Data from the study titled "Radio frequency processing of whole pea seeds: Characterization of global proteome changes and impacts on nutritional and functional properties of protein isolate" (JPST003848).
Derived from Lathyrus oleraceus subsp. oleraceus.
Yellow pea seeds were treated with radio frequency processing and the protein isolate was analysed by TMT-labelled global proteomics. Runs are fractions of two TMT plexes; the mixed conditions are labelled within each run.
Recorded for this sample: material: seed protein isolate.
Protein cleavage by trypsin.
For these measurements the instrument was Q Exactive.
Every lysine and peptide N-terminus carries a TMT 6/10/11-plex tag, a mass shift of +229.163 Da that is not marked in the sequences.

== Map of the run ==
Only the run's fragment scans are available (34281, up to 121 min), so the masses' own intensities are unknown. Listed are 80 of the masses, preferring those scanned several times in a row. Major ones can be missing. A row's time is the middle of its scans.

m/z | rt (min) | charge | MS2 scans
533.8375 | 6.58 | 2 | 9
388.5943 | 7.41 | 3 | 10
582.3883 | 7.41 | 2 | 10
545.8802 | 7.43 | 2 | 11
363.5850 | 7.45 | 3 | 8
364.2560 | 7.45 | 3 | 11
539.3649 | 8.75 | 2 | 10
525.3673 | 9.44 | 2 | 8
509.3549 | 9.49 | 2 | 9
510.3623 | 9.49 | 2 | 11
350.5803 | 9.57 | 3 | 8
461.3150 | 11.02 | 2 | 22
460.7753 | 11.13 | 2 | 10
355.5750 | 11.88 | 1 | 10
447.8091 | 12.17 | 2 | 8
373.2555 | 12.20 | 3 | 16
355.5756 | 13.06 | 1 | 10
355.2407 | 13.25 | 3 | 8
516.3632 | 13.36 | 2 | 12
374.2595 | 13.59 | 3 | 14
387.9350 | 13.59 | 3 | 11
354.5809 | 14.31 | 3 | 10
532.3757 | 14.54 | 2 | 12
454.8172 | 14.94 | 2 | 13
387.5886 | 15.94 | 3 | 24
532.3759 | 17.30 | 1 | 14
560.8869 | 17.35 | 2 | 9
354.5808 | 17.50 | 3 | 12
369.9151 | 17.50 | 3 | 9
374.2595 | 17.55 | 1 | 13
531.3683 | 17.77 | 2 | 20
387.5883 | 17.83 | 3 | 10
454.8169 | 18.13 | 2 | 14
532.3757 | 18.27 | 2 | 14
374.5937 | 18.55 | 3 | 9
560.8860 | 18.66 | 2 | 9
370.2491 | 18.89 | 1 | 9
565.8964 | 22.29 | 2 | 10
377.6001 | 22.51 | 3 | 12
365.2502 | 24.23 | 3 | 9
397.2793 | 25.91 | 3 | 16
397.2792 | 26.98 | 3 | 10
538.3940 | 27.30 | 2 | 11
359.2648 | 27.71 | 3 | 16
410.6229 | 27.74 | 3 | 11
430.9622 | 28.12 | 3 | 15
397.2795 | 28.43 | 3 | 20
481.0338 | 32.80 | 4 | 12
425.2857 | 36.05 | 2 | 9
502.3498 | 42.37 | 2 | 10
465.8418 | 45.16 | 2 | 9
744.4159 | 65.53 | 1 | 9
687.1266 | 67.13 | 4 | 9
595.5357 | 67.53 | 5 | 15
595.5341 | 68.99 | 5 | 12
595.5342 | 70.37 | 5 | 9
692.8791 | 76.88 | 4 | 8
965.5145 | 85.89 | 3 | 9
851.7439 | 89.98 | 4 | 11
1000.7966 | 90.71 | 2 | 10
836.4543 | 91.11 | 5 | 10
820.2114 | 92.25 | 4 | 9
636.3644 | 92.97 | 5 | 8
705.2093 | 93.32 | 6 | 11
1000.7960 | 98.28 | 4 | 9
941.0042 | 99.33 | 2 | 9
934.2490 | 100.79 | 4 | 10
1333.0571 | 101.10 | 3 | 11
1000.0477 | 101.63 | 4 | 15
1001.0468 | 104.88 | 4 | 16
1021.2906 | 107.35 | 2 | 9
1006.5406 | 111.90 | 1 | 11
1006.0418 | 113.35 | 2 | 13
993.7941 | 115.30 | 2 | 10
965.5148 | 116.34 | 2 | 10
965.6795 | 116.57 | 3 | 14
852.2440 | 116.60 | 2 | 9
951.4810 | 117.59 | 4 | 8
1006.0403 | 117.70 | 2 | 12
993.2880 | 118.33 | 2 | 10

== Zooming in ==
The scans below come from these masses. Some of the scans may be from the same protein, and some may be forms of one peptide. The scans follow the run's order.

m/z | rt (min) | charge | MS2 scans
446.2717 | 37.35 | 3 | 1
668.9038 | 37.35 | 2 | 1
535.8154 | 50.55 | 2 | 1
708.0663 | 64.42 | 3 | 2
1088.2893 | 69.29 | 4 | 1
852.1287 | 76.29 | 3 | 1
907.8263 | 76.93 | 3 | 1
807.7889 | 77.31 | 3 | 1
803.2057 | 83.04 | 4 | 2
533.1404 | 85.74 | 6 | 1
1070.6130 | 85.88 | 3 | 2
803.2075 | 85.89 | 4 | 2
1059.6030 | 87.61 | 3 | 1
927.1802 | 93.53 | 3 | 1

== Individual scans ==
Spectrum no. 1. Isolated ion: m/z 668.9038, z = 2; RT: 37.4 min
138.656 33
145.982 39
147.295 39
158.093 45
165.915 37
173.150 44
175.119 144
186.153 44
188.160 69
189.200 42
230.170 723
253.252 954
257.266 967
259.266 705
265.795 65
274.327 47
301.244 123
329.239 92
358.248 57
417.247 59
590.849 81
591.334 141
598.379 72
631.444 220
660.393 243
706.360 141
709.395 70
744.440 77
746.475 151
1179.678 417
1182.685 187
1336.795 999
Top candidate: VFDDKVR
Est. probability: 90%
From: Cupin type-1 domain-containing protein (KIW84_063801, A0A9D4W9W0)
What each peak is: precursor at 1336.795; cleaved tag at 230.170; precursor-NH3(2+) at 660.393; y3 at 631.444; y4 at 746.475; y1 at 175.119; b3 at 591.334; b4 at 706.360; a1 at 301.244; b1 at 329.239; y1-NH3 at 158.093

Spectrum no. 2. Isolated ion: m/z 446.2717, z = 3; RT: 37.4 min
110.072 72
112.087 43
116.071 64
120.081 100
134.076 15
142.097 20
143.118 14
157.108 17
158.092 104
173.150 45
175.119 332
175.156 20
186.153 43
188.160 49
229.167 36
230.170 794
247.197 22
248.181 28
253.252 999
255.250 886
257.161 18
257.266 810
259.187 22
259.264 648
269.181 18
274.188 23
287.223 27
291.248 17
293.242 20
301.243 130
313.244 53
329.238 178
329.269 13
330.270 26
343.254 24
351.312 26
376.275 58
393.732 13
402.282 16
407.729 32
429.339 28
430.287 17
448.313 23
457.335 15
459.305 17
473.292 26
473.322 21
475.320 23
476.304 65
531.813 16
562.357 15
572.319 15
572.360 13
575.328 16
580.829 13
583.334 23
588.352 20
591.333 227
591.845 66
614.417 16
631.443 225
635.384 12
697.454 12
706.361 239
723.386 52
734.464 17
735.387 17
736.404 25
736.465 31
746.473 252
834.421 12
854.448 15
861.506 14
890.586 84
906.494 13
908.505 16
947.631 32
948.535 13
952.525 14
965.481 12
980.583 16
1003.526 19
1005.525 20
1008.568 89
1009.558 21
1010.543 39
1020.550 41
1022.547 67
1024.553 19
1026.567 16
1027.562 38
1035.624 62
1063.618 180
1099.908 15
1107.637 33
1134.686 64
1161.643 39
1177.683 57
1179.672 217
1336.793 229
Same neutral mass as scan 1, in a different charge state and at about the same time. The peaks in common include scan 1's b1, b3, b4, y1, y3 and y4.
Top candidate: VFDDKVR
Est. probability: 99%
From: Cupin type-1 domain-containing protein (KIW84_063801, A0A9D4W9W0)
What each peak is: cleaved tag at 230.170; y1 at 175.119; y4 at 746.473; b4 at 706.361; precursor at 1336.793; b3 at 591.333; y3 at 631.443; b5 at 1063.618; b1 at 329.238; a1 at 301.243; y1-NH3 at 158.092; imm(F) at 120.081; y6 at 1008.568; b2 at 476.304; a5 at 1035.624; imm(R-NH3) at 112.087; y2 at 274.188; a2 at 448.313; y2-NH3 at 257.161; FDDK internal at 735.387; y1-H2O at 157.108; y3-NH3 at 614.417; y5 at 861.506; DKV internal at 572.360

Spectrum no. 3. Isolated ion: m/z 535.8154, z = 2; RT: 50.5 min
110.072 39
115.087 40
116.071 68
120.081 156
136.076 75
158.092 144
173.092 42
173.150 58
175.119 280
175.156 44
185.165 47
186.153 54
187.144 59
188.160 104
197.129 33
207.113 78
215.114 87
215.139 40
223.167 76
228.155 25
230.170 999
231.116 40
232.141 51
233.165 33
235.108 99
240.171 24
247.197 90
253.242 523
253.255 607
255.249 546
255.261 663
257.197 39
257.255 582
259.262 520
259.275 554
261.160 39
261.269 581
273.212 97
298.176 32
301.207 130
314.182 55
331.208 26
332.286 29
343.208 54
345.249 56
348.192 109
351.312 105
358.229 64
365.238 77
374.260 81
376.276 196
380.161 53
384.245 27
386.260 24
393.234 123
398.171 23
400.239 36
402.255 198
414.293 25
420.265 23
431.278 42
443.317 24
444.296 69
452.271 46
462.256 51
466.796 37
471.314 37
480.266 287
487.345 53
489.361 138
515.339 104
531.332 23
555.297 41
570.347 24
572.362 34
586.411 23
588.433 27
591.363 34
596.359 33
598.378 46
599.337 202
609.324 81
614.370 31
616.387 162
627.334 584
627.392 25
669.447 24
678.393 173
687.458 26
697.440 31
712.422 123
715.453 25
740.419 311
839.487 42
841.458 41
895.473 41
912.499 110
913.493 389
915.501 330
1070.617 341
Top candidate: YSFLVGR
Est. probability: 99%
From: Cupin type-1 domain-containing protein (KIW84_063801, A0A9D4W9W0)
What each peak is: cleaved tag at 230.170; b3 at 627.334; precursor at 1070.617; b4 at 740.419; b2 at 480.266; y1 at 175.119; a3 at 599.337; y6 at 678.393; imm(F) at 120.081; y1-NH3 at 158.092; a4 at 712.422; b1 at 393.234; SFL internal at 348.192; y2-NH3 at 215.114; b3-H2O at 609.324; a1 at 365.238; imm(Y) at 136.076; y4 at 444.296; y3-NH3 at 314.182; y2 at 232.141; b2-H2O at 462.256; a2 at 452.271; b5 at 839.487; y5 at 591.363; y3 at 331.208

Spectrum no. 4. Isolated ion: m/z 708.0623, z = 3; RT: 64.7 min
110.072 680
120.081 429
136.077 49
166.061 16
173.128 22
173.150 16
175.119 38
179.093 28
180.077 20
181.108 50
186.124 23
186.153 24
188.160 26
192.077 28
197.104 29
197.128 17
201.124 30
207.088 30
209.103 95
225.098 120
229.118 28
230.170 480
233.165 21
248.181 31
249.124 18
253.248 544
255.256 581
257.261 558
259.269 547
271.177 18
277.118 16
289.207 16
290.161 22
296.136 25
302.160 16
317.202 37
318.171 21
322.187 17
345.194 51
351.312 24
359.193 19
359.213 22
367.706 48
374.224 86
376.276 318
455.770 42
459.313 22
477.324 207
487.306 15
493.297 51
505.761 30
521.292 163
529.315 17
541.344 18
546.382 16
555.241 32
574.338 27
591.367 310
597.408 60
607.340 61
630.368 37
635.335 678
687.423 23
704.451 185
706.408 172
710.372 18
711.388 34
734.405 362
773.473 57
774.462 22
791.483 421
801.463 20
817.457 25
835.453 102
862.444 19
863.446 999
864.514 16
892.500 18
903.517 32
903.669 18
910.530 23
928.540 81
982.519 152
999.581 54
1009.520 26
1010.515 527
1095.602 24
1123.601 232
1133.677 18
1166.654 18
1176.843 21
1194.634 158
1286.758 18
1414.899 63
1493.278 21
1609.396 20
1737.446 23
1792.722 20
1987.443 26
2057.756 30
Top candidate: SGFNVEFLAHSLNTK
Est. probability: 99%
From: Cupin type-1 domain-containing protein (KIW84_063801, A0A9D4W9W0)
What each peak is: b6 at 863.446; imm(H) at 110.072; b4 at 635.335; b7 at 1010.515; cleaved tag at 230.170; imm(F) at 120.081; y5 at 791.483; b5 at 734.405; y1 at 376.276; y3 at 591.367; b8 at 1123.601; y2 at 477.324; y4 at 704.451; a5 at 706.408; b3 at 521.292; b9 at 1194.634; a7 at 982.519; HS internal at 225.098; a6 at 835.453; AH internal at 209.103; b2 at 374.224; y6 at 928.540; a4 at 607.340; y5-H2O at 773.473; y7 at 999.581; a3 at 493.297; AH-CO internal at 181.108; y6-H2O(2+) at 455.770; y9(2+) at 630.368; b1 at 317.202; HS-H2O internal at 207.088; SL internal at 201.124; HS-CO internal at 197.104; VE internal at 229.118; y3-NH3 at 574.338; AHS internal at 296.136; a8 at 1095.602; y4-NH3 at 687.423; y6-H2O at 910.530; SL-CO internal at 173.128; y2-H2O at 459.313; y5-NH3 at 774.462; EF-CO internal at 249.124; LAH internal at 322.187; a1 at 289.207; EF internal at 277.118

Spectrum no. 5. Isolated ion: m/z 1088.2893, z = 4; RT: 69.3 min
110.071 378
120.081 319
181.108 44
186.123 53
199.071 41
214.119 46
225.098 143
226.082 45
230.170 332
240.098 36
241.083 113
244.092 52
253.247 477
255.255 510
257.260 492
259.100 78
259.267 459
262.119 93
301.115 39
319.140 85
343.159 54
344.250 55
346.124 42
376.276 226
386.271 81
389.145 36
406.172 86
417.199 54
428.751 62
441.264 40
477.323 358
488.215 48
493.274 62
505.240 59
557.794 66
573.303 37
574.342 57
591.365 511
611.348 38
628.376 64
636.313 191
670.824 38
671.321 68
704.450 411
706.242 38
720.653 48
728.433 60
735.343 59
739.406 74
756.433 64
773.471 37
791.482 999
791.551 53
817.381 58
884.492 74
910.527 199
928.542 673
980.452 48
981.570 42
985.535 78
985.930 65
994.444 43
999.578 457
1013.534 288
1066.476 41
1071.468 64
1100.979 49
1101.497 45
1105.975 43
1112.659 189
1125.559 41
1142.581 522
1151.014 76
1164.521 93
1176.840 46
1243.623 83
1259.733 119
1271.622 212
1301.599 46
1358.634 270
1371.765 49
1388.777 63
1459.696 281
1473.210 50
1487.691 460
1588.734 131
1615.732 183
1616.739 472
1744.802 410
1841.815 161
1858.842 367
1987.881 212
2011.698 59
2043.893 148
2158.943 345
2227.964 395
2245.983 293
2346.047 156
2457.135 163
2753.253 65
Relative to scan 4, the neutral mass is about 2227.96 Da heavier. Shared peaks include scan 4's y1, y2, y3, y4, y5, y6 and y7.
Top candidate: RGGQQQEEESEEQNEGNSVLSGFNVEFLAHSLNTK
Est. probability: 99%
From: Cupin type-1 domain-containing protein (KIW84_063801, A0A9D4W9W0)
What each peak is: y5 at 791.482; y6 at 928.542; b8 at 1142.581; y3 at 591.365; b12 at 1616.739; b11 at 1487.691; y7 at 999.578; y4 at 704.450; b13 at 1744.802; b18-H2O at 2227.964; imm(H) at 110.071; b14 at 1858.842; y2 at 477.323; b17 at 2158.943; cleaved tag at 230.170; imm(F) at 120.081; b18 at 2245.983; b7 at 1013.534; a11 at 1459.696; y1 at 376.276; b15 at 1987.881; b9 at 1271.622; y6-H2O at 910.527; b9(2+) at 636.313; y8 at 1112.659; b14-NH3 at 1841.815; HS internal at 225.098; a12 at 1588.734; y9 at 1259.733; FN internal at 262.119; b19-NH3(2+) at 1164.521; SGFN internal at 406.172; GFN internal at 319.140; a9 at 1243.623; b1 at 386.271; a7 at 985.535; b6 at 884.492; b5-NH3 at 739.406; b10-NH3(2+) at 671.321; b15-NH3(2+) at 985.930; b17-NH3(2+) at 1071.468; b5 at 756.433; b4 at 628.376; y10 at 1388.777; a5 at 728.433; b11-H2O(2+) at 735.343; y3-NH3 at 574.342; NVE internal at 343.159; NV-CO internal at 186.123; NE internal at 244.092; NV internal at 214.119; b22(2+) at 1301.599; NE-H2O internal at 226.082; b15(2+) at 994.444; EES internal at 346.124; y7-H2O at 981.570; b8-NH3 at 1125.559; NEG internal at 301.115; b10-H2O(2+) at 670.824; b4-NH3 at 611.348; y5-H2O at 773.471

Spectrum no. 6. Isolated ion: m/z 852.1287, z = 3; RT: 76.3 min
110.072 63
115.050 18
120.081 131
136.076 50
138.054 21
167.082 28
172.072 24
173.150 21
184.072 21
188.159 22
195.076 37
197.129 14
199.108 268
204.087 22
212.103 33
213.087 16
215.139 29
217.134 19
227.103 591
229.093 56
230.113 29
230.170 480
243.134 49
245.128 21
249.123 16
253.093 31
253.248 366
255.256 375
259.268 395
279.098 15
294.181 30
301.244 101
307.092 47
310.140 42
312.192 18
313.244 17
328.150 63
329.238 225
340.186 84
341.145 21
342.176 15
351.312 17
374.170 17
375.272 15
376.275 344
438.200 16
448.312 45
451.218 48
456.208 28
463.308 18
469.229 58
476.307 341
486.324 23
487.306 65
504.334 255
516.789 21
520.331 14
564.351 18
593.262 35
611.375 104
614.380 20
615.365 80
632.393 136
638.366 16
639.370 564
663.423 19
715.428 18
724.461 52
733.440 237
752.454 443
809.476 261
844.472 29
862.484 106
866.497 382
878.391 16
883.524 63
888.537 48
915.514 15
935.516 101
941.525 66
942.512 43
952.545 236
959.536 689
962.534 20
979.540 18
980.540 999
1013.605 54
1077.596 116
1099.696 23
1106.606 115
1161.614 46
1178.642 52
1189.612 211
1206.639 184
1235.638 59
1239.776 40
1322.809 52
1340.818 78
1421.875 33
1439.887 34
Top candidate: VFYLGGNPEIEFPETQQK
Est. probability: 99%
From: Cupin type-1 domain-containing protein (KIW84_063801, A0A9D4W9W0)
What each peak is: b7 at 980.540; y6 at 959.536; PE internal at 227.103; b3 at 639.370; cleaved tag at 230.170; b4 at 752.454; b6 at 866.497; y1 at 376.275; b2 at 476.307; PE-CO internal at 199.108; b5 at 809.476; y2 at 504.334; y4 at 733.440; a7 at 952.545; b1 at 329.238; b9-NH3 at 1189.612; b9 at 1206.639; y3 at 632.393; imm(F) at 120.081; b8 at 1077.596; y7 at 1106.606; y5 at 862.484; a3 at 611.375; a1 at 301.244; PEI internal at 340.186; y3-NH3 at 615.365; y6-H2O at 941.525; y2-NH3 at 487.306; PET internal at 328.150; y8 at 1235.638; PEIE internal at 469.229; GGN internal at 229.093; a9 at 1178.642; a4 at 724.461; imm(Y) at 136.076; EI internal at 243.134; a2 at 448.312; y6-NH3 at 942.512; PET-H2O internal at 310.140; NP internal at 212.103; EI-CO internal at 215.139; y5-H2O at 844.472; TQ internal at 230.113; PETQ internal at 456.208; GN internal at 172.072; y2-H2O at 486.324; FP internal at 245.128; NPE internal at 341.145; b7-H2O at 962.534; y3-H2O at 614.380; FP-CO internal at 217.134; GG internal at 115.050; y4-H2O at 715.428; EFP internal at 374.170; LGGN internal at 342.176
Apparently also in the isolation window: AEKPELLTVILPQSLSK, charge 3, m/z 851.87; its peaks: y2 at 463.308; y4 at 663.423; y6 at 888.537; b5 at 1013.605; b7 at 1239.776; b8 at 1340.818; b9 at 1439.887

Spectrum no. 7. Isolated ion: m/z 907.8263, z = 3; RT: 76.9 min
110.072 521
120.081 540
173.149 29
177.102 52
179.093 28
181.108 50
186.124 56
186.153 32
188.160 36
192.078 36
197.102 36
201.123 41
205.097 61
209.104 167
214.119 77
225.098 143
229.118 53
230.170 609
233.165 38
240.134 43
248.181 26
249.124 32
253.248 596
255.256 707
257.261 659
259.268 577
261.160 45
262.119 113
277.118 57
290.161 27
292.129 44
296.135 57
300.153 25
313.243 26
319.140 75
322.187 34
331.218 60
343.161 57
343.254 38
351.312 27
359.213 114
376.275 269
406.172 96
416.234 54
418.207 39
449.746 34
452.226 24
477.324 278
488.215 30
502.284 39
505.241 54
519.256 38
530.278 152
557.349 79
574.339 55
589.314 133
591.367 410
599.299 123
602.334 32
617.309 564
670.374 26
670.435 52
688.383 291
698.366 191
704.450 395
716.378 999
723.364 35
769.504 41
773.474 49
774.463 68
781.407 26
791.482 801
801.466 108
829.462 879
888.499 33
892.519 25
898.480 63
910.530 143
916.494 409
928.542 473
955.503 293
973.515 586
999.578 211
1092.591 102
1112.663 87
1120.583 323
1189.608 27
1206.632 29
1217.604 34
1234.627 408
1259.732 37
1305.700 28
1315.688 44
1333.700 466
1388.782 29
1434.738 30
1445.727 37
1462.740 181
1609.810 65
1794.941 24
Compared with scan 4, this peptide measures about 599.29 Da heavier. The peaks in common include that scan's y1, y2, y3, y4, y5, y6 and y7. Moved by the same mass: that scan's b1 to 916.494 (b7 here), b2 to 973.515 (b8 here), b3 to 1120.583 (b9 here), b4 to 1234.627 (b10 here), b5 to 1333.700 (b11 here).
Top candidate: EGNSVLSGFNVEFLAHSLNTK
Est. probability: 99%
From: Cupin type-1 domain-containing protein (KIW84_063801, A0A9D4W9W0)
What each peak is: b5 at 716.378; b6 at 829.462; y5 at 791.482; cleaved tag at 230.170; b8 at 973.515; b4 at 617.309; imm(F) at 120.081; imm(H) at 110.072; y6 at 928.542; b11 at 1333.700; y3 at 591.367; b7 at 916.494; b10 at 1234.627; y4 at 704.450; b9 at 1120.583; b8-H2O at 955.503; a5 at 688.383; y2 at 477.324; y1 at 376.275; y7 at 999.578; b5-H2O at 698.366; b12 at 1462.740; AH internal at 209.104; b3 at 530.278; HS internal at 225.098; y6-H2O at 910.530; a4 at 589.314; b4-H2O at 599.299; b1 at 359.213; FN internal at 262.119; a6 at 801.466; a9 at 1092.591; SGFN internal at 406.172; y8 at 1112.663; NV internal at 214.119; GFN internal at 319.140; y5-NH3 at 774.463; b13 at 1609.810; b7-H2O at 898.480; GF internal at 205.097; a1 at 331.218; EF internal at 277.118; AHS internal at 296.135; NVE internal at 343.161; NV-CO internal at 186.124; y3-NH3 at 574.339; b2 at 416.234; VE internal at 229.118; GF-CO internal at 177.102; AH-CO internal at 181.108; y5-H2O at 773.474; FL internal at 261.160; b11-H2O at 1315.688; SGF internal at 292.129; LS internal at 201.123; a3 at 502.284; GFNV internal at 418.207; FL-CO internal at 233.165; y9 at 1259.732; HS-CO internal at 197.102; LAH internal at 322.187; b10-NH3 at 1217.604; a7 at 888.499; EF-CO internal at 249.124; a12 at 1434.738; y10 at 1388.782; a10 at 1206.632; a11 at 1305.700; HSLN internal at 452.226

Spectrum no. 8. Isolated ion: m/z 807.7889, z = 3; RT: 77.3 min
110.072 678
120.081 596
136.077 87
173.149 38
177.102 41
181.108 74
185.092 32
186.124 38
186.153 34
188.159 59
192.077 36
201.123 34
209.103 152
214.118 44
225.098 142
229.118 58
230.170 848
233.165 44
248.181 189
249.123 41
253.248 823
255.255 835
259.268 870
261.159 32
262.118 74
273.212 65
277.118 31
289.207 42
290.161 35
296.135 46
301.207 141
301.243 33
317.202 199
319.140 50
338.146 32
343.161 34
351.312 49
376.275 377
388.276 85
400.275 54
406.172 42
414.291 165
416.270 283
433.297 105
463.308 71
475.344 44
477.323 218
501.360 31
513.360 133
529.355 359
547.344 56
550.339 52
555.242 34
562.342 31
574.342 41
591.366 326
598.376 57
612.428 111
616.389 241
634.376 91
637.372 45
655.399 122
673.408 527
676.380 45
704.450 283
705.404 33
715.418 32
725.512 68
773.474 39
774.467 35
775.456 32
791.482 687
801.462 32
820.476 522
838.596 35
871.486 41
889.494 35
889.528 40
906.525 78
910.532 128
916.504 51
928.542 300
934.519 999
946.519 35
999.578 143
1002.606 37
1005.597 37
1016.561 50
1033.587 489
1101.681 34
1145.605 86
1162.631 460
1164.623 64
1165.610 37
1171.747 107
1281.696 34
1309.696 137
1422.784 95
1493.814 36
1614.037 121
Against scan 4, this peptide measures about 299.18 Da heavier. The peaks in common include that scan's b1, y1, y2, y3, y4, y5, y6 and y7. Moved by the same mass: scan 4's b2 to 673.408 (b5 here), b3 to 820.476 (b6 here), b4 to 934.519 (b7 here), b5 to 1033.587 (b8 here), b6 to 1162.631 (b9 here).
Top candidate: SVLSGFNVEFLAHSLNTK
Est. probability: 99%
From: Cupin type-1 domain-containing protein (KIW84_063801, A0A9D4W9W0)
What each peak is: b7 at 934.519; cleaved tag at 230.170; y5 at 791.482; imm(H) at 110.072; imm(F) at 120.081; b5 at 673.408; b6 at 820.476; b8 at 1033.587; b9 at 1162.631; y1 at 376.275; b3 at 529.355; y3 at 591.366; y6 at 928.542; b2 at 416.270; y4 at 704.450; b4 at 616.389; y2 at 477.323; b1 at 317.202; AH internal at 209.103; y7 at 999.578; HS internal at 225.098; b10 at 1309.696; y6-H2O at 910.532; b5-H2O at 655.399; b11 at 1422.784; b9-NH3 at 1145.605; a2 at 388.276; a7 at 906.525; FN internal at 262.118; AH-CO internal at 181.108; VE internal at 229.118; b4-H2O at 598.376; b7-H2O at 916.504; GFN internal at 319.140; b8-NH3 at 1016.561; AHS internal at 296.135; NV internal at 214.118; FL-CO internal at 233.165; SGFN internal at 406.172; a1 at 289.207; y3-NH3 at 574.342; EF-CO internal at 249.123; y5-H2O at 773.474; NV-CO internal at 186.124; a8 at 1005.597; b12 at 1493.814; NVE internal at 343.161; LS internal at 201.123; a10 at 1281.696; FL internal at 261.159; a3 at 501.360; EF internal at 277.118

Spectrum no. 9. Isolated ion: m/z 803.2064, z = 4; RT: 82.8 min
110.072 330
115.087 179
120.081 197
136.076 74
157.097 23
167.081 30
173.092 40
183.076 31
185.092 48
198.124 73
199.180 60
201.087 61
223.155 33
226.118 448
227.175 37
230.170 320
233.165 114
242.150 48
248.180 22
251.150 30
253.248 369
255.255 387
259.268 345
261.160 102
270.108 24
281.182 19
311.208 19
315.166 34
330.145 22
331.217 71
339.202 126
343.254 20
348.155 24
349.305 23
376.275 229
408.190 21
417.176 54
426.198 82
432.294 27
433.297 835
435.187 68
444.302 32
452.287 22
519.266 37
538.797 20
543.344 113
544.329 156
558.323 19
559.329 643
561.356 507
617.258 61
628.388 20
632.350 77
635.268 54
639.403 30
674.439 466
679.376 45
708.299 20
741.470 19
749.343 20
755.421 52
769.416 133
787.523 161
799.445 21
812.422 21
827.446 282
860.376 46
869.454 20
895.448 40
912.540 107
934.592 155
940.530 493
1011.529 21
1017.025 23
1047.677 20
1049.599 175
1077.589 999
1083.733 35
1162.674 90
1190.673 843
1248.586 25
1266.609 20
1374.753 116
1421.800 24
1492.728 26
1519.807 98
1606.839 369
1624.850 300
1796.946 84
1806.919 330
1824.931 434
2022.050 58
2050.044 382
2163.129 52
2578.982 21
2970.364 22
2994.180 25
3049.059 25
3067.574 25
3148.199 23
Top candidate: TIDPNGLHLPSYSP[Oxidation]SPQLIFIIQGK
Est. probability: 90%
From: Cupin type-1 domain-containing protein (KIW84_063801, A0A9D4W9W0)
What each peak is: b8 at 1077.589; b9 at 1190.673; y2 at 433.297; b3 at 559.329; y3 at 561.356; b7 at 940.530; y4 at 674.439; PQ internal at 226.118; b15 at 1824.931; b17 at 2050.044; b13-H2O at 1606.839; b15-H2O at 1806.919; imm(H) at 110.072; cleaved tag at 230.170; b13 at 1624.850; b6 at 827.446; y1 at 376.275; imm(F) at 120.081; a8 at 1049.599; y5 at 787.523; y3-NH3 at 544.329; y6 at 934.592; b12(2+) at 769.416; PQL internal at 339.202; b11 at 1374.753; IF-CO internal at 233.165; y3-H2O at 543.344; a7 at 912.540; IF internal at 261.160; b12-H2O at 1519.807; a9 at 1162.674; a15 at 1796.946; P[Oxidation]SPQ internal at 426.198; PNGLHL internal at 632.350; imm(Y) at 136.076; PQ-CO internal at 198.124; b1 at 331.217; PSYS internal at 435.187; SP[Oxidation] internal at 201.087; LI-CO internal at 199.180; a17 at 2022.050; PSYSP[Oxidation]S internal at 635.268; b18 at 2163.129; PS internal at 185.092; QL internal at 242.150; b11-NH3(2+) at 679.376; SP[Oxidation]-CO internal at 173.092; LI internal at 227.175; PNGLH internal at 519.266; LH-CO internal at 223.155; b2 at 444.302; SP[Oxidation]-H2O internal at 183.076; LH internal at 251.150; PS-H2O internal at 167.081; PSY internal at 348.155; PS-CO internal at 157.097; PQLI internal at 452.287; PSY-H2O internal at 330.145; b14(2+) at 869.454; y7 at 1047.677; y3(2+) at 281.182

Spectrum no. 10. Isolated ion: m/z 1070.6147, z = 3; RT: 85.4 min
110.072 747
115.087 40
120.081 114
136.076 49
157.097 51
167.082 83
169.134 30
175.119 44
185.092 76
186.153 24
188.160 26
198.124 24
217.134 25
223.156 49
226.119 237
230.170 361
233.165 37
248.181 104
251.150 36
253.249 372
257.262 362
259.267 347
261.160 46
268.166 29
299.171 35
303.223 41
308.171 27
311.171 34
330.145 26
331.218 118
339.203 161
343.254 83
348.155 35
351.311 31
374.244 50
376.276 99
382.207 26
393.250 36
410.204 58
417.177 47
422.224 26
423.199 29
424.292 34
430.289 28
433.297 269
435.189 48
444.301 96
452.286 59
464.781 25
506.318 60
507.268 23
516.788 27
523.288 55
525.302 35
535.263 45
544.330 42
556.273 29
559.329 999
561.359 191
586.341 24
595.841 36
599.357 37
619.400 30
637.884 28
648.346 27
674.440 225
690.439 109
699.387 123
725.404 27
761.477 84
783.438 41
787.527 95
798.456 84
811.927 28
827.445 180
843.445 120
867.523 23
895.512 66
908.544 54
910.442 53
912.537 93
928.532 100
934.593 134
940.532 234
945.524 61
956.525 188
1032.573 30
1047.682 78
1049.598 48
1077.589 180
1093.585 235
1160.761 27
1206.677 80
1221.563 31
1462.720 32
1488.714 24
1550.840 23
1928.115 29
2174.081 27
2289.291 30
Top candidate: TIDP[Oxidation]NGLHLPSYSPSPQLIFIIQGK
Est. probability: 25%
Also possible: TIDPNGLH[Oxidation]LPSYSPSPQLIFIIQGK (5%)
From: Cupin type-1 domain-containing protein (KIW84_063801, A0A9D4W9W0), if the peptide is right
What each peak is (best match): b3 at 559.329; imm(H) at 110.072; cleaved tag at 230.170; y2 at 433.297; PQ internal at 226.119; b8 at 1093.585; y4 at 674.440; y3 at 561.359; b7 at 956.525; PQL internal at 339.203; y6 at 934.593; b6 at 843.445; b1 at 331.218; imm(F) at 120.081; a7 at 928.532; y1 at 376.276; b2 at 444.301; y5 at 787.527; PS-H2O internal at 167.082; b9 at 1206.677; y7 at 1047.682; PS internal at 185.092; y15-NH3(2+) at 945.524; PQLI internal at 452.286; PSPQ internal at 410.204; PSPQL internal at 523.288; PS-CO internal at 157.097; LIF internal at 374.244; LH-CO internal at 223.156; imm(Y) at 136.076; PSYS internal at 435.189; IF internal at 261.160; P[Oxidation]NGLH internal at 535.263; y3-NH3 at 544.330; a1 at 303.223; IF-CO internal at 233.165; PQLIF internal at 599.357; LH internal at 251.150; IQG internal at 299.171; PSY internal at 348.155; b13-H2O(2+) at 811.927; y8 at 1160.761; GLH internal at 308.171; P[Oxidation]NGLHL internal at 648.346; PSY-H2O internal at 330.145; PQ-CO internal at 198.124

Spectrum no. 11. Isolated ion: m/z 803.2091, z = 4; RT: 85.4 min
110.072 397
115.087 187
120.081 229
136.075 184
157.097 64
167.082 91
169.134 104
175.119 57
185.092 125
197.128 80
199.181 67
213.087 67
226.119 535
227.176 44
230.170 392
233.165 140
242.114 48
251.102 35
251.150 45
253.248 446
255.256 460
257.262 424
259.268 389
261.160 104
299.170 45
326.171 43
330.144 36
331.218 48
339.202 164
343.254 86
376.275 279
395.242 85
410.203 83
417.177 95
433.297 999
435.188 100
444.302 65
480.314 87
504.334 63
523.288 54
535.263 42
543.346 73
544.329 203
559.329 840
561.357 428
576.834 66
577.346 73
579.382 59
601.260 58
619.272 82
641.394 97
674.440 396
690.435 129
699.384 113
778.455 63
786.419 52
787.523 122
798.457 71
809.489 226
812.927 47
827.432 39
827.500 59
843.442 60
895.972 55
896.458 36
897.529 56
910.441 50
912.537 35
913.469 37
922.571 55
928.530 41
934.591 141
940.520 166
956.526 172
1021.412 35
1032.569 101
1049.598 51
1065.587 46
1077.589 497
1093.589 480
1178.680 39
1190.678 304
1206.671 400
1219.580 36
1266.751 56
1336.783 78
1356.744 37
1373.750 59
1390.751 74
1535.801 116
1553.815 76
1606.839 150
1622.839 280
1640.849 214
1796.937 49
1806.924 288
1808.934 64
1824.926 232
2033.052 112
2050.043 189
The same precursor as scan 9, but 3 min later. A modification may sit on another residue here, which would move the fragments between the two sites. Recurring here: that scan's b15, b17, y1, y2, y3, y4, y5 and y6.
Top candidate: TIDP[Oxidation]NGLHLPSYSPSPQLIFIIQGK
Est. probability: 75%
From: Cupin type-1 domain-containing protein (KIW84_063801, A0A9D4W9W0), if the peptide is right
What each peak is: y2 at 433.297; b3 at 559.329; PQ internal at 226.119; b8 at 1093.589; y3 at 561.357; b9 at 1206.671; imm(H) at 110.072; y4 at 674.440; cleaved tag at 230.170; b15-H2O at 1806.924; b13-H2O at 1622.839; y1 at 376.275; b15 at 1824.926; imm(F) at 120.081; b13 at 1640.849; y3-NH3 at 544.329; b17 at 2050.043; imm(Y) at 136.075; b7 at 956.526; PQL internal at 339.202; y6 at 934.591; IF-CO internal at 233.165; PS internal at 185.092; y5 at 787.523; b12-H2O at 1535.801; IF internal at 261.160; PSYS internal at 435.188; PS-H2O internal at 167.082; PSPQ internal at 410.203; PSYSPS internal at 619.272; b12 at 1553.815; b11 at 1390.751; y3-H2O at 543.346; LI-CO internal at 199.181; b2 at 444.302; PS-CO internal at 157.097; b6 at 843.442; PSPQL internal at 523.288; b5 at 786.419; a15 at 1796.937; b1 at 331.218; a8 at 1065.587; IQG internal at 299.170; LH internal at 251.150; LI internal at 227.176; P[Oxidation]NGLH internal at 535.263; a7 at 928.530; a9 at 1178.680; SY internal at 251.102

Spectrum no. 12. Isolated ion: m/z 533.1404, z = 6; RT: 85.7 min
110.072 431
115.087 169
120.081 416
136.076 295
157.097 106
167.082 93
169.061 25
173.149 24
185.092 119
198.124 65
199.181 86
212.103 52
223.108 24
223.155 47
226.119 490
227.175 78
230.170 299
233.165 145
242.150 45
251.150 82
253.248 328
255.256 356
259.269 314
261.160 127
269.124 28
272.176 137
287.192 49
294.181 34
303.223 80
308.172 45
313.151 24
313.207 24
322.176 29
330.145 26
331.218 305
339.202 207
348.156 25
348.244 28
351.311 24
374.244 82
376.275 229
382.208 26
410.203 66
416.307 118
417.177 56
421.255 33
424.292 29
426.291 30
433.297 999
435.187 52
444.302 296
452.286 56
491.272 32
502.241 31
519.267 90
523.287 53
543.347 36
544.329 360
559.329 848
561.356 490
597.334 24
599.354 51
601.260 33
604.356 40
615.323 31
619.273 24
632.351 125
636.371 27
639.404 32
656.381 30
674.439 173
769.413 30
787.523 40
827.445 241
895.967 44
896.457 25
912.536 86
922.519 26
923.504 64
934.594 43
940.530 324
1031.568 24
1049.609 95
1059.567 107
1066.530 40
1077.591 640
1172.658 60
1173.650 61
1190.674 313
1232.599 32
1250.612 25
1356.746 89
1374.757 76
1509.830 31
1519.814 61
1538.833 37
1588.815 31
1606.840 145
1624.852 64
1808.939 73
Compared with scan 9, this peptide measures about 16.00 Da lighter. Shared peaks include scan 9's b12(2+), b13, y1, y2, y3, y4, y5 and y6. Shifted by that mass: scan 9's b15 to 1808.939.
Top candidate: TIDPNGLHLPSYSPSPQLIFIIQGK
Est. probability: 99%
From: Cupin type-1 domain-containing protein (KIW84_063801, A0A9D4W9W0)
What each peak is: y2 at 433.297; b3 at 559.329; b8 at 1077.591; PQ internal at 226.119; y3 at 561.356; imm(H) at 110.072; imm(F) at 120.081; y3-NH3 at 544.329; b7 at 940.530; b9 at 1190.674; b1 at 331.218; cleaved tag at 230.170; b2 at 444.302; imm(Y) at 136.076; b6 at 827.445; y1 at 376.275; PQL internal at 339.202; y4 at 674.439; IF-CO internal at 233.165; b13-H2O at 1606.840; IF internal at 261.160; PNGLHL internal at 632.351; PS internal at 185.092; a2 at 416.307; PS-CO internal at 157.097; PS-H2O internal at 167.082; PNGLH internal at 519.267; b11-H2O at 1356.746; LI-CO internal at 199.181; a7 at 912.536; LH internal at 251.150; LIF internal at 374.244; a1 at 303.223; LI internal at 227.175; b11 at 1374.757; b15 at 1808.939; PSPQ internal at 410.203; PQ-CO internal at 198.124; b13 at 1624.852; b7-NH3 at 923.504; b9-NH3 at 1173.650; b12-H2O at 1519.814; b9-H2O at 1172.658; PQLI internal at 452.286; PSPQL internal at 523.287; PN internal at 212.103; PSYS internal at 435.187; PQLIF internal at 599.354; LH-CO internal at 223.155; GLH internal at 308.172; QL internal at 242.150; b15-H2O(2+) at 895.967; y6 at 934.594; y5 at 787.523; y3-H2O at 543.347; GLHL internal at 421.255; b4 at 656.381; b12(2+) at 769.413; b2-H2O at 426.291; PNG internal at 269.124; PSPQLI internal at 636.371; PSY-H2O internal at 330.145; b7-H2O at 922.519; PNGL internal at 382.208; PSY internal at 348.156; b15-NH3(2+) at 896.457; PSYSPS internal at 619.273; SPQ internal at 313.151

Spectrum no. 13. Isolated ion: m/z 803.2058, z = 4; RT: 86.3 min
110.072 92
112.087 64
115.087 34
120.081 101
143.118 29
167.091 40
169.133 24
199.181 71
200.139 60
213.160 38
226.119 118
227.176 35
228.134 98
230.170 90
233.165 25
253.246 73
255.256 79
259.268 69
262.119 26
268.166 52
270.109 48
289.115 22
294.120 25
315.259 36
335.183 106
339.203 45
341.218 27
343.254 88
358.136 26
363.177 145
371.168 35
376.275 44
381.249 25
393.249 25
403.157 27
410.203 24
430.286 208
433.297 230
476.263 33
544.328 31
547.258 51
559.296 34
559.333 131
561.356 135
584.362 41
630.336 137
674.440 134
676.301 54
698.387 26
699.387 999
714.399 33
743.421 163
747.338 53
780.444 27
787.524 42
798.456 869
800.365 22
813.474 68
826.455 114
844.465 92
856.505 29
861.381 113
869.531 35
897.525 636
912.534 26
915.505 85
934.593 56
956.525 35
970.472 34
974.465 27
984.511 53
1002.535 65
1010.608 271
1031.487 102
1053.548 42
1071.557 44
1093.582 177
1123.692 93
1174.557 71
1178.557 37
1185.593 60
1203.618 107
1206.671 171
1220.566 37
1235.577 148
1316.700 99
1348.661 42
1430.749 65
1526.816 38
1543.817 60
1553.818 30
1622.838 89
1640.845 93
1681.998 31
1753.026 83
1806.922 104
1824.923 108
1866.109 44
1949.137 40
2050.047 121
The same precursor as scan 9, but 4 min later. A modification may sit on another residue here, which would move the fragments between the two sites. Shared peaks include that scan's b15, b17, y1, y2, y3, y4, y5 and y6.
Top candidate: TIDP[Oxidation]NGLHLPSYSPSPQLIFIIQGK
Est. probability: 65%
From: Cupin type-1 domain-containing protein (KIW84_063801, A0A9D4W9W0), if the peptide is right
What each peak is: y2 at 433.297; b8 at 1093.582; b9 at 1206.671; y3 at 561.356; y4 at 674.440; b3 at 559.333; b17 at 2050.047; b15 at 1824.923; b15-H2O at 1806.922; imm(F) at 120.081; b13 at 1640.845; imm(H) at 110.072; cleaved tag at 230.170; b13-H2O at 1622.838; y6 at 934.593; PQL internal at 339.203; y1 at 376.275; y5 at 787.524; b7 at 956.525; y3-NH3 at 544.328; b12 at 1553.818; PSPQ internal at 410.203

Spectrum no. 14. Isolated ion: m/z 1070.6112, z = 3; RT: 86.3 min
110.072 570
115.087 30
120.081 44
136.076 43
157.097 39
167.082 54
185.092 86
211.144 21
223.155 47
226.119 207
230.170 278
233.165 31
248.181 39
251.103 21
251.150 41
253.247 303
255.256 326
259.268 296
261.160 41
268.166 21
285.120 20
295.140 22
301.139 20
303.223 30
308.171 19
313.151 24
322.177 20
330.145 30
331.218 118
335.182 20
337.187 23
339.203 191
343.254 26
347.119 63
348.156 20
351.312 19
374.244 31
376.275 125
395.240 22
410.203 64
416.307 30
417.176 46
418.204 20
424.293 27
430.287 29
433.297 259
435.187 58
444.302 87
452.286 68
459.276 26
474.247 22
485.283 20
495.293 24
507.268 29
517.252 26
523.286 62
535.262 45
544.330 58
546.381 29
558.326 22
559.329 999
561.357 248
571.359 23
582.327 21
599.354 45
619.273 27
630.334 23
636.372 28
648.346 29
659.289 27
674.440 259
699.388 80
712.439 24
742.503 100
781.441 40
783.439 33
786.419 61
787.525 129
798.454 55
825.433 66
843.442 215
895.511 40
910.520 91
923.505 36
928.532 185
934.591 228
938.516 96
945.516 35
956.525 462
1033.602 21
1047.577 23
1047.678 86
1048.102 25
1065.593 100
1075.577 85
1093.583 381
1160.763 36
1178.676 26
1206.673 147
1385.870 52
The same neutral mass as scan 9, in a different charge state, but 4 min later. A modification may sit on another residue here, which would move the fragments between the two sites. The peaks in common include scan 9's b3, y1, y2, y3, y4, y5, y6 and y7.
Top candidate: TIDP[Oxidation]NGLHLPSYSPSPQLIFIIQGK
Est. probability: 75%
From: Cupin type-1 domain-containing protein (KIW84_063801, A0A9D4W9W0), if the peptide is right
What each peak is: b3 at 559.329; imm(H) at 110.072; b7 at 956.525; b8 at 1093.583; cleaved tag at 230.170; y2 at 433.297; y4 at 674.440; y3 at 561.357; y6 at 934.591; b6 at 843.442; PQ internal at 226.119; PQL internal at 339.203; a7 at 928.532; b9 at 1206.673; y5 at 787.525; y1 at 376.275; b1 at 331.218; a8 at 1065.593; b7-H2O at 938.516; b2 at 444.302; y7 at 1047.678; PS internal at 185.092; b8-H2O at 1075.577; PQLI internal at 452.286; b6-H2O at 825.433; PSPQ internal at 410.203; PSPQL internal at 523.286; b5 at 786.419; y3-NH3 at 544.330; PSYS internal at 435.187; PS-H2O internal at 167.082; y10 at 1385.870; LH-CO internal at 223.155; P[Oxidation]NGLH internal at 535.262; PQLIF internal at 599.354; imm(F) at 120.081; imm(Y) at 136.076; LH internal at 251.150; IF internal at 261.160; PS-CO internal at 157.097; y8 at 1160.763; IF-CO internal at 233.165; LIF internal at 374.244; a1 at 303.223; PSY-H2O internal at 330.145; a2 at 416.307; P[Oxidation]NGLHL internal at 648.346; PSPQLI internal at 636.372; PSYSPS internal at 619.273; a9 at 1178.676; SPQ internal at 313.151; PQLIFI internal at 712.439; SPQ-H2O internal at 295.140; LP internal at 211.144; SY internal at 251.103; PSY internal at 348.156; P[Oxidation]NG internal at 285.120; GLH internal at 308.171

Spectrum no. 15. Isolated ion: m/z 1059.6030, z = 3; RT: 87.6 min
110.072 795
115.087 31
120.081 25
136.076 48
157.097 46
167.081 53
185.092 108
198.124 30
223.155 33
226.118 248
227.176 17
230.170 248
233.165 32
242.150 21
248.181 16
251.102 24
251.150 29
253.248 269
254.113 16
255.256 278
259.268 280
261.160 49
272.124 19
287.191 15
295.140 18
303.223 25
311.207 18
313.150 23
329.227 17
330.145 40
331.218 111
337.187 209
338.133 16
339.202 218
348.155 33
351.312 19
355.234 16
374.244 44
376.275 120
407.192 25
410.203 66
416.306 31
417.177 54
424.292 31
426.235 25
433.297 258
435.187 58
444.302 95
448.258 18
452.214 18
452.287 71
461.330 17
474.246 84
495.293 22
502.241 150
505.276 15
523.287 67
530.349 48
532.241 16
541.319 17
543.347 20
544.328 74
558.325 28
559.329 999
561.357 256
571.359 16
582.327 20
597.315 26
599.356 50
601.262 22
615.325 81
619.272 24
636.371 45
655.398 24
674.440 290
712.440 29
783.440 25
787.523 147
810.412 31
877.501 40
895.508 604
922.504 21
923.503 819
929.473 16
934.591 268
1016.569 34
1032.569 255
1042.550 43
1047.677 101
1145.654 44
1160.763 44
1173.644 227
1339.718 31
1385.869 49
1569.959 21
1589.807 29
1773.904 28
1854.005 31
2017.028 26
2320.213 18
Compared with scan 12, the neutral mass is about 17.01 Da lighter. The peaks in common include scan 12's b2, b3, y1, y2, y3, y4, y5 and y6. Shifted by that mass: scan 12's b7 to 923.503, b9 to 1173.644.
Top candidate: TIDPN[Ammonia-loss]GLHLPSYSPSPQLIFIIQGK
Est. probability: 70%
From: Cupin type-1 domain-containing protein (KIW84_063801, A0A9D4W9W0), if the peptide is right
What each peak is: b3 at 559.329; b7 at 923.503; imm(H) at 110.072; a7 at 895.508; y4 at 674.440; y6 at 934.591; y2 at 433.297; y3 at 561.357; cleaved tag at 230.170; PQ internal at 226.118; b9 at 1173.644; PQL internal at 339.202; PN[Ammonia-loss]GLH internal at 502.241; y5 at 787.523; y1 at 376.275; b1 at 331.218; PS internal at 185.092; y7 at 1047.677; b2 at 444.302; PN[Ammonia-loss]GLHL internal at 615.325; y3-NH3 at 544.328; PQLI internal at 452.287; PSPQL internal at 523.287; PSPQ internal at 410.203; PSYS internal at 435.187; PS-H2O internal at 167.081; PQLIF internal at 599.356; y10 at 1385.869; IF internal at 261.160; imm(Y) at 136.076; PS-CO internal at 157.097; PSPQLI internal at 636.371; LIF internal at 374.244; y8 at 1160.763; a9 at 1145.654; b8-H2O at 1042.550; PSY-H2O internal at 330.145; PSY internal at 348.155; LH-CO internal at 223.155; IF-CO internal at 233.165; a2 at 416.306; b11-H2O at 1339.718; b6 at 810.412; PQ-CO internal at 198.124; LH internal at 251.150; PQLIFI internal at 712.440; b13-H2O at 1589.807; b15-H2O at 1773.904; b17 at 2017.028; a1 at 303.223; imm(F) at 120.081; SPQL internal at 426.235; SY internal at 251.102; PSYSPS internal at 619.272; SPQ internal at 313.150; QL internal at 242.150; y12 at 1569.959; y3-H2O at 543.347; SPS internal at 272.124; SPQ-H2O internal at 295.140; LI internal at 227.176; b3-H2O at 541.319; PSYSP internal at 532.241; SPS-H2O internal at 254.113; QLI internal at 355.234; SYS internal at 338.133

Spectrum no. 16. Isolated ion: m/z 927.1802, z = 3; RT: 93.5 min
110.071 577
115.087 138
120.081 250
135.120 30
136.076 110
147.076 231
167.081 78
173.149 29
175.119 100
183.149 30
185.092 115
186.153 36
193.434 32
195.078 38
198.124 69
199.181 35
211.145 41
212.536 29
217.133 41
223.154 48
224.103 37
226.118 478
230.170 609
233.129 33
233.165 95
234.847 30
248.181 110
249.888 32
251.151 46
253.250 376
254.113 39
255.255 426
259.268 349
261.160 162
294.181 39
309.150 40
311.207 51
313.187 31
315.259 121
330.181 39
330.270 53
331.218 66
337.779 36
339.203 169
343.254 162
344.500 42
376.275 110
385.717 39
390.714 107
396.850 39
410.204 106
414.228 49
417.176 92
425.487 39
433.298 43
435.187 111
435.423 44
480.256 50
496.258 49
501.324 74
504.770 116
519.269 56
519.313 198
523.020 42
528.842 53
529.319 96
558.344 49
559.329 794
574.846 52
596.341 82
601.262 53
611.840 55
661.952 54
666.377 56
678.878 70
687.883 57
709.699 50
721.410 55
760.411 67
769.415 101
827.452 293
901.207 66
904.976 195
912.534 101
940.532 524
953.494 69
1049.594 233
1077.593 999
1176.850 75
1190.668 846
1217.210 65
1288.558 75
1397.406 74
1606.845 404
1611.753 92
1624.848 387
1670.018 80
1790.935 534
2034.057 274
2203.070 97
Against scan 12, the neutral mass is about 414.28 Da lighter. Recurring here: scan 12's b1, b3, b6, b7, b8, b9, b12(2+) and b13. Shifted by that mass: that scan's y3 to 147.076 (y1 here).
Top candidate: TIDPNGLHLPSYSPSPQLIFIIQ
Est. probability: 99%
From: Cupin type-1 domain-containing protein (KIW84_063801, A0A9D4W9W0)
What each peak is: b8 at 1077.593; b9 at 1190.668; b3 at 559.329; cleaved tag at 230.170; imm(H) at 110.071; b15-H2O at 1790.935; b7 at 940.532; PQ internal at 226.118; b13-H2O at 1606.845; b13 at 1624.848; b6 at 827.452; b17 at 2034.057; imm(F) at 120.081; a8 at 1049.594; y1 at 147.076; b15(2+) at 904.976; PQL internal at 339.203; IF internal at 261.160; PS internal at 185.092; PSYS internal at 435.187; imm(Y) at 136.076; PSPQ internal at 410.204; a7 at 912.534; b12(2+) at 769.415; IF-CO internal at 233.165; PS-H2O internal at 167.081; b11-H2O(2+) at 678.878; b16(2+) at 953.494; PQ-CO internal at 198.124; b12-H2O(2+) at 760.411; b1 at 331.218; b11(2+) at 687.883; PNGLH internal at 519.269; LH-CO internal at 223.154; LH internal at 251.151; LP internal at 211.145; LP-CO internal at 183.149

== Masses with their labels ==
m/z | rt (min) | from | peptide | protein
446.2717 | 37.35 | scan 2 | VFDDKVR | Cupin type-1 domain-containing protein (A0A9D4W9W0)
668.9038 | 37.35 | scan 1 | VFDDKVR | Cupin type-1 domain-containing protein (A0A9D4W9W0)
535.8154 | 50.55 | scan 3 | YSFLVGR | Cupin type-1 domain-containing protein (A0A9D4W9W0)
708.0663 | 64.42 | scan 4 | SGFNVEFLAHSLNTK | Cupin type-1 domain-containing protein (A0A9D4W9W0)
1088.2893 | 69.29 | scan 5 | RGGQQQEEESEEQNEGNSVLSGFNVEFLAHSLNTK | Cupin type-1 domain-containing protein (A0A9D4W9W0)
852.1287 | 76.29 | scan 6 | VFYLGGNPEIEFPETQQK | Cupin type-1 domain-containing protein (A0A9D4W9W0)
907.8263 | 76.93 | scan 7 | EGNSVLSGFNVEFLAHSLNTK | Cupin type-1 domain-containing protein (A0A9D4W9W0)
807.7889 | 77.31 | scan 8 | SVLSGFNVEFLAHSLNTK | Cupin type-1 domain-containing protein (A0A9D4W9W0)
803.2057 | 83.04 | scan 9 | TIDPNGLHLPSYSP[Oxidation]SPQLIFIIQGK | Cupin type-1 domain-containing protein (A0A9D4W9W0)
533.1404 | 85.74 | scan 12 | TIDPNGLHLPSYSPSPQLIFIIQGK | Cupin type-1 domain-containing protein (A0A9D4W9W0)
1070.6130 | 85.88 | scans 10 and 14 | TIDP[Oxidation]NGLHLPSYSPSPQLIFIIQGK (uncertain) | Cupin type-1 domain-containing protein (A0A9D4W9W0), if the peptide is right
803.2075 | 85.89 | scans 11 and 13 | TIDP[Oxidation]NGLHLPSYSPSPQLIFIIQGK (uncertain) | Cupin type-1 domain-containing protein (A0A9D4W9W0), if the peptide is right
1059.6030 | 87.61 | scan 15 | TIDPN[Ammonia-loss]GLHLPSYSPSPQLIFIIQGK (uncertain) | Cupin type-1 domain-containing protein (A0A9D4W9W0), if the peptide is right
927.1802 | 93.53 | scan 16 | TIDPNGLHLPSYSPSPQLIFIIQ | Cupin type-1 domain-containing protein (A0A9D4W9W0)

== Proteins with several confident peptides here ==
- Scans 1, 2, 3, 4, 5, 6, 7, 8, 9, 12 and 16: 9 peptides of Cupin type-1 domain-containing protein (KIW84_063801, A0A9D4W9W0). These scans cover residues 75-99, 181-198, 207-248 and 480-486 of its 566 residues. Scans 10, 11, 13, 14 and 15 may belong here too.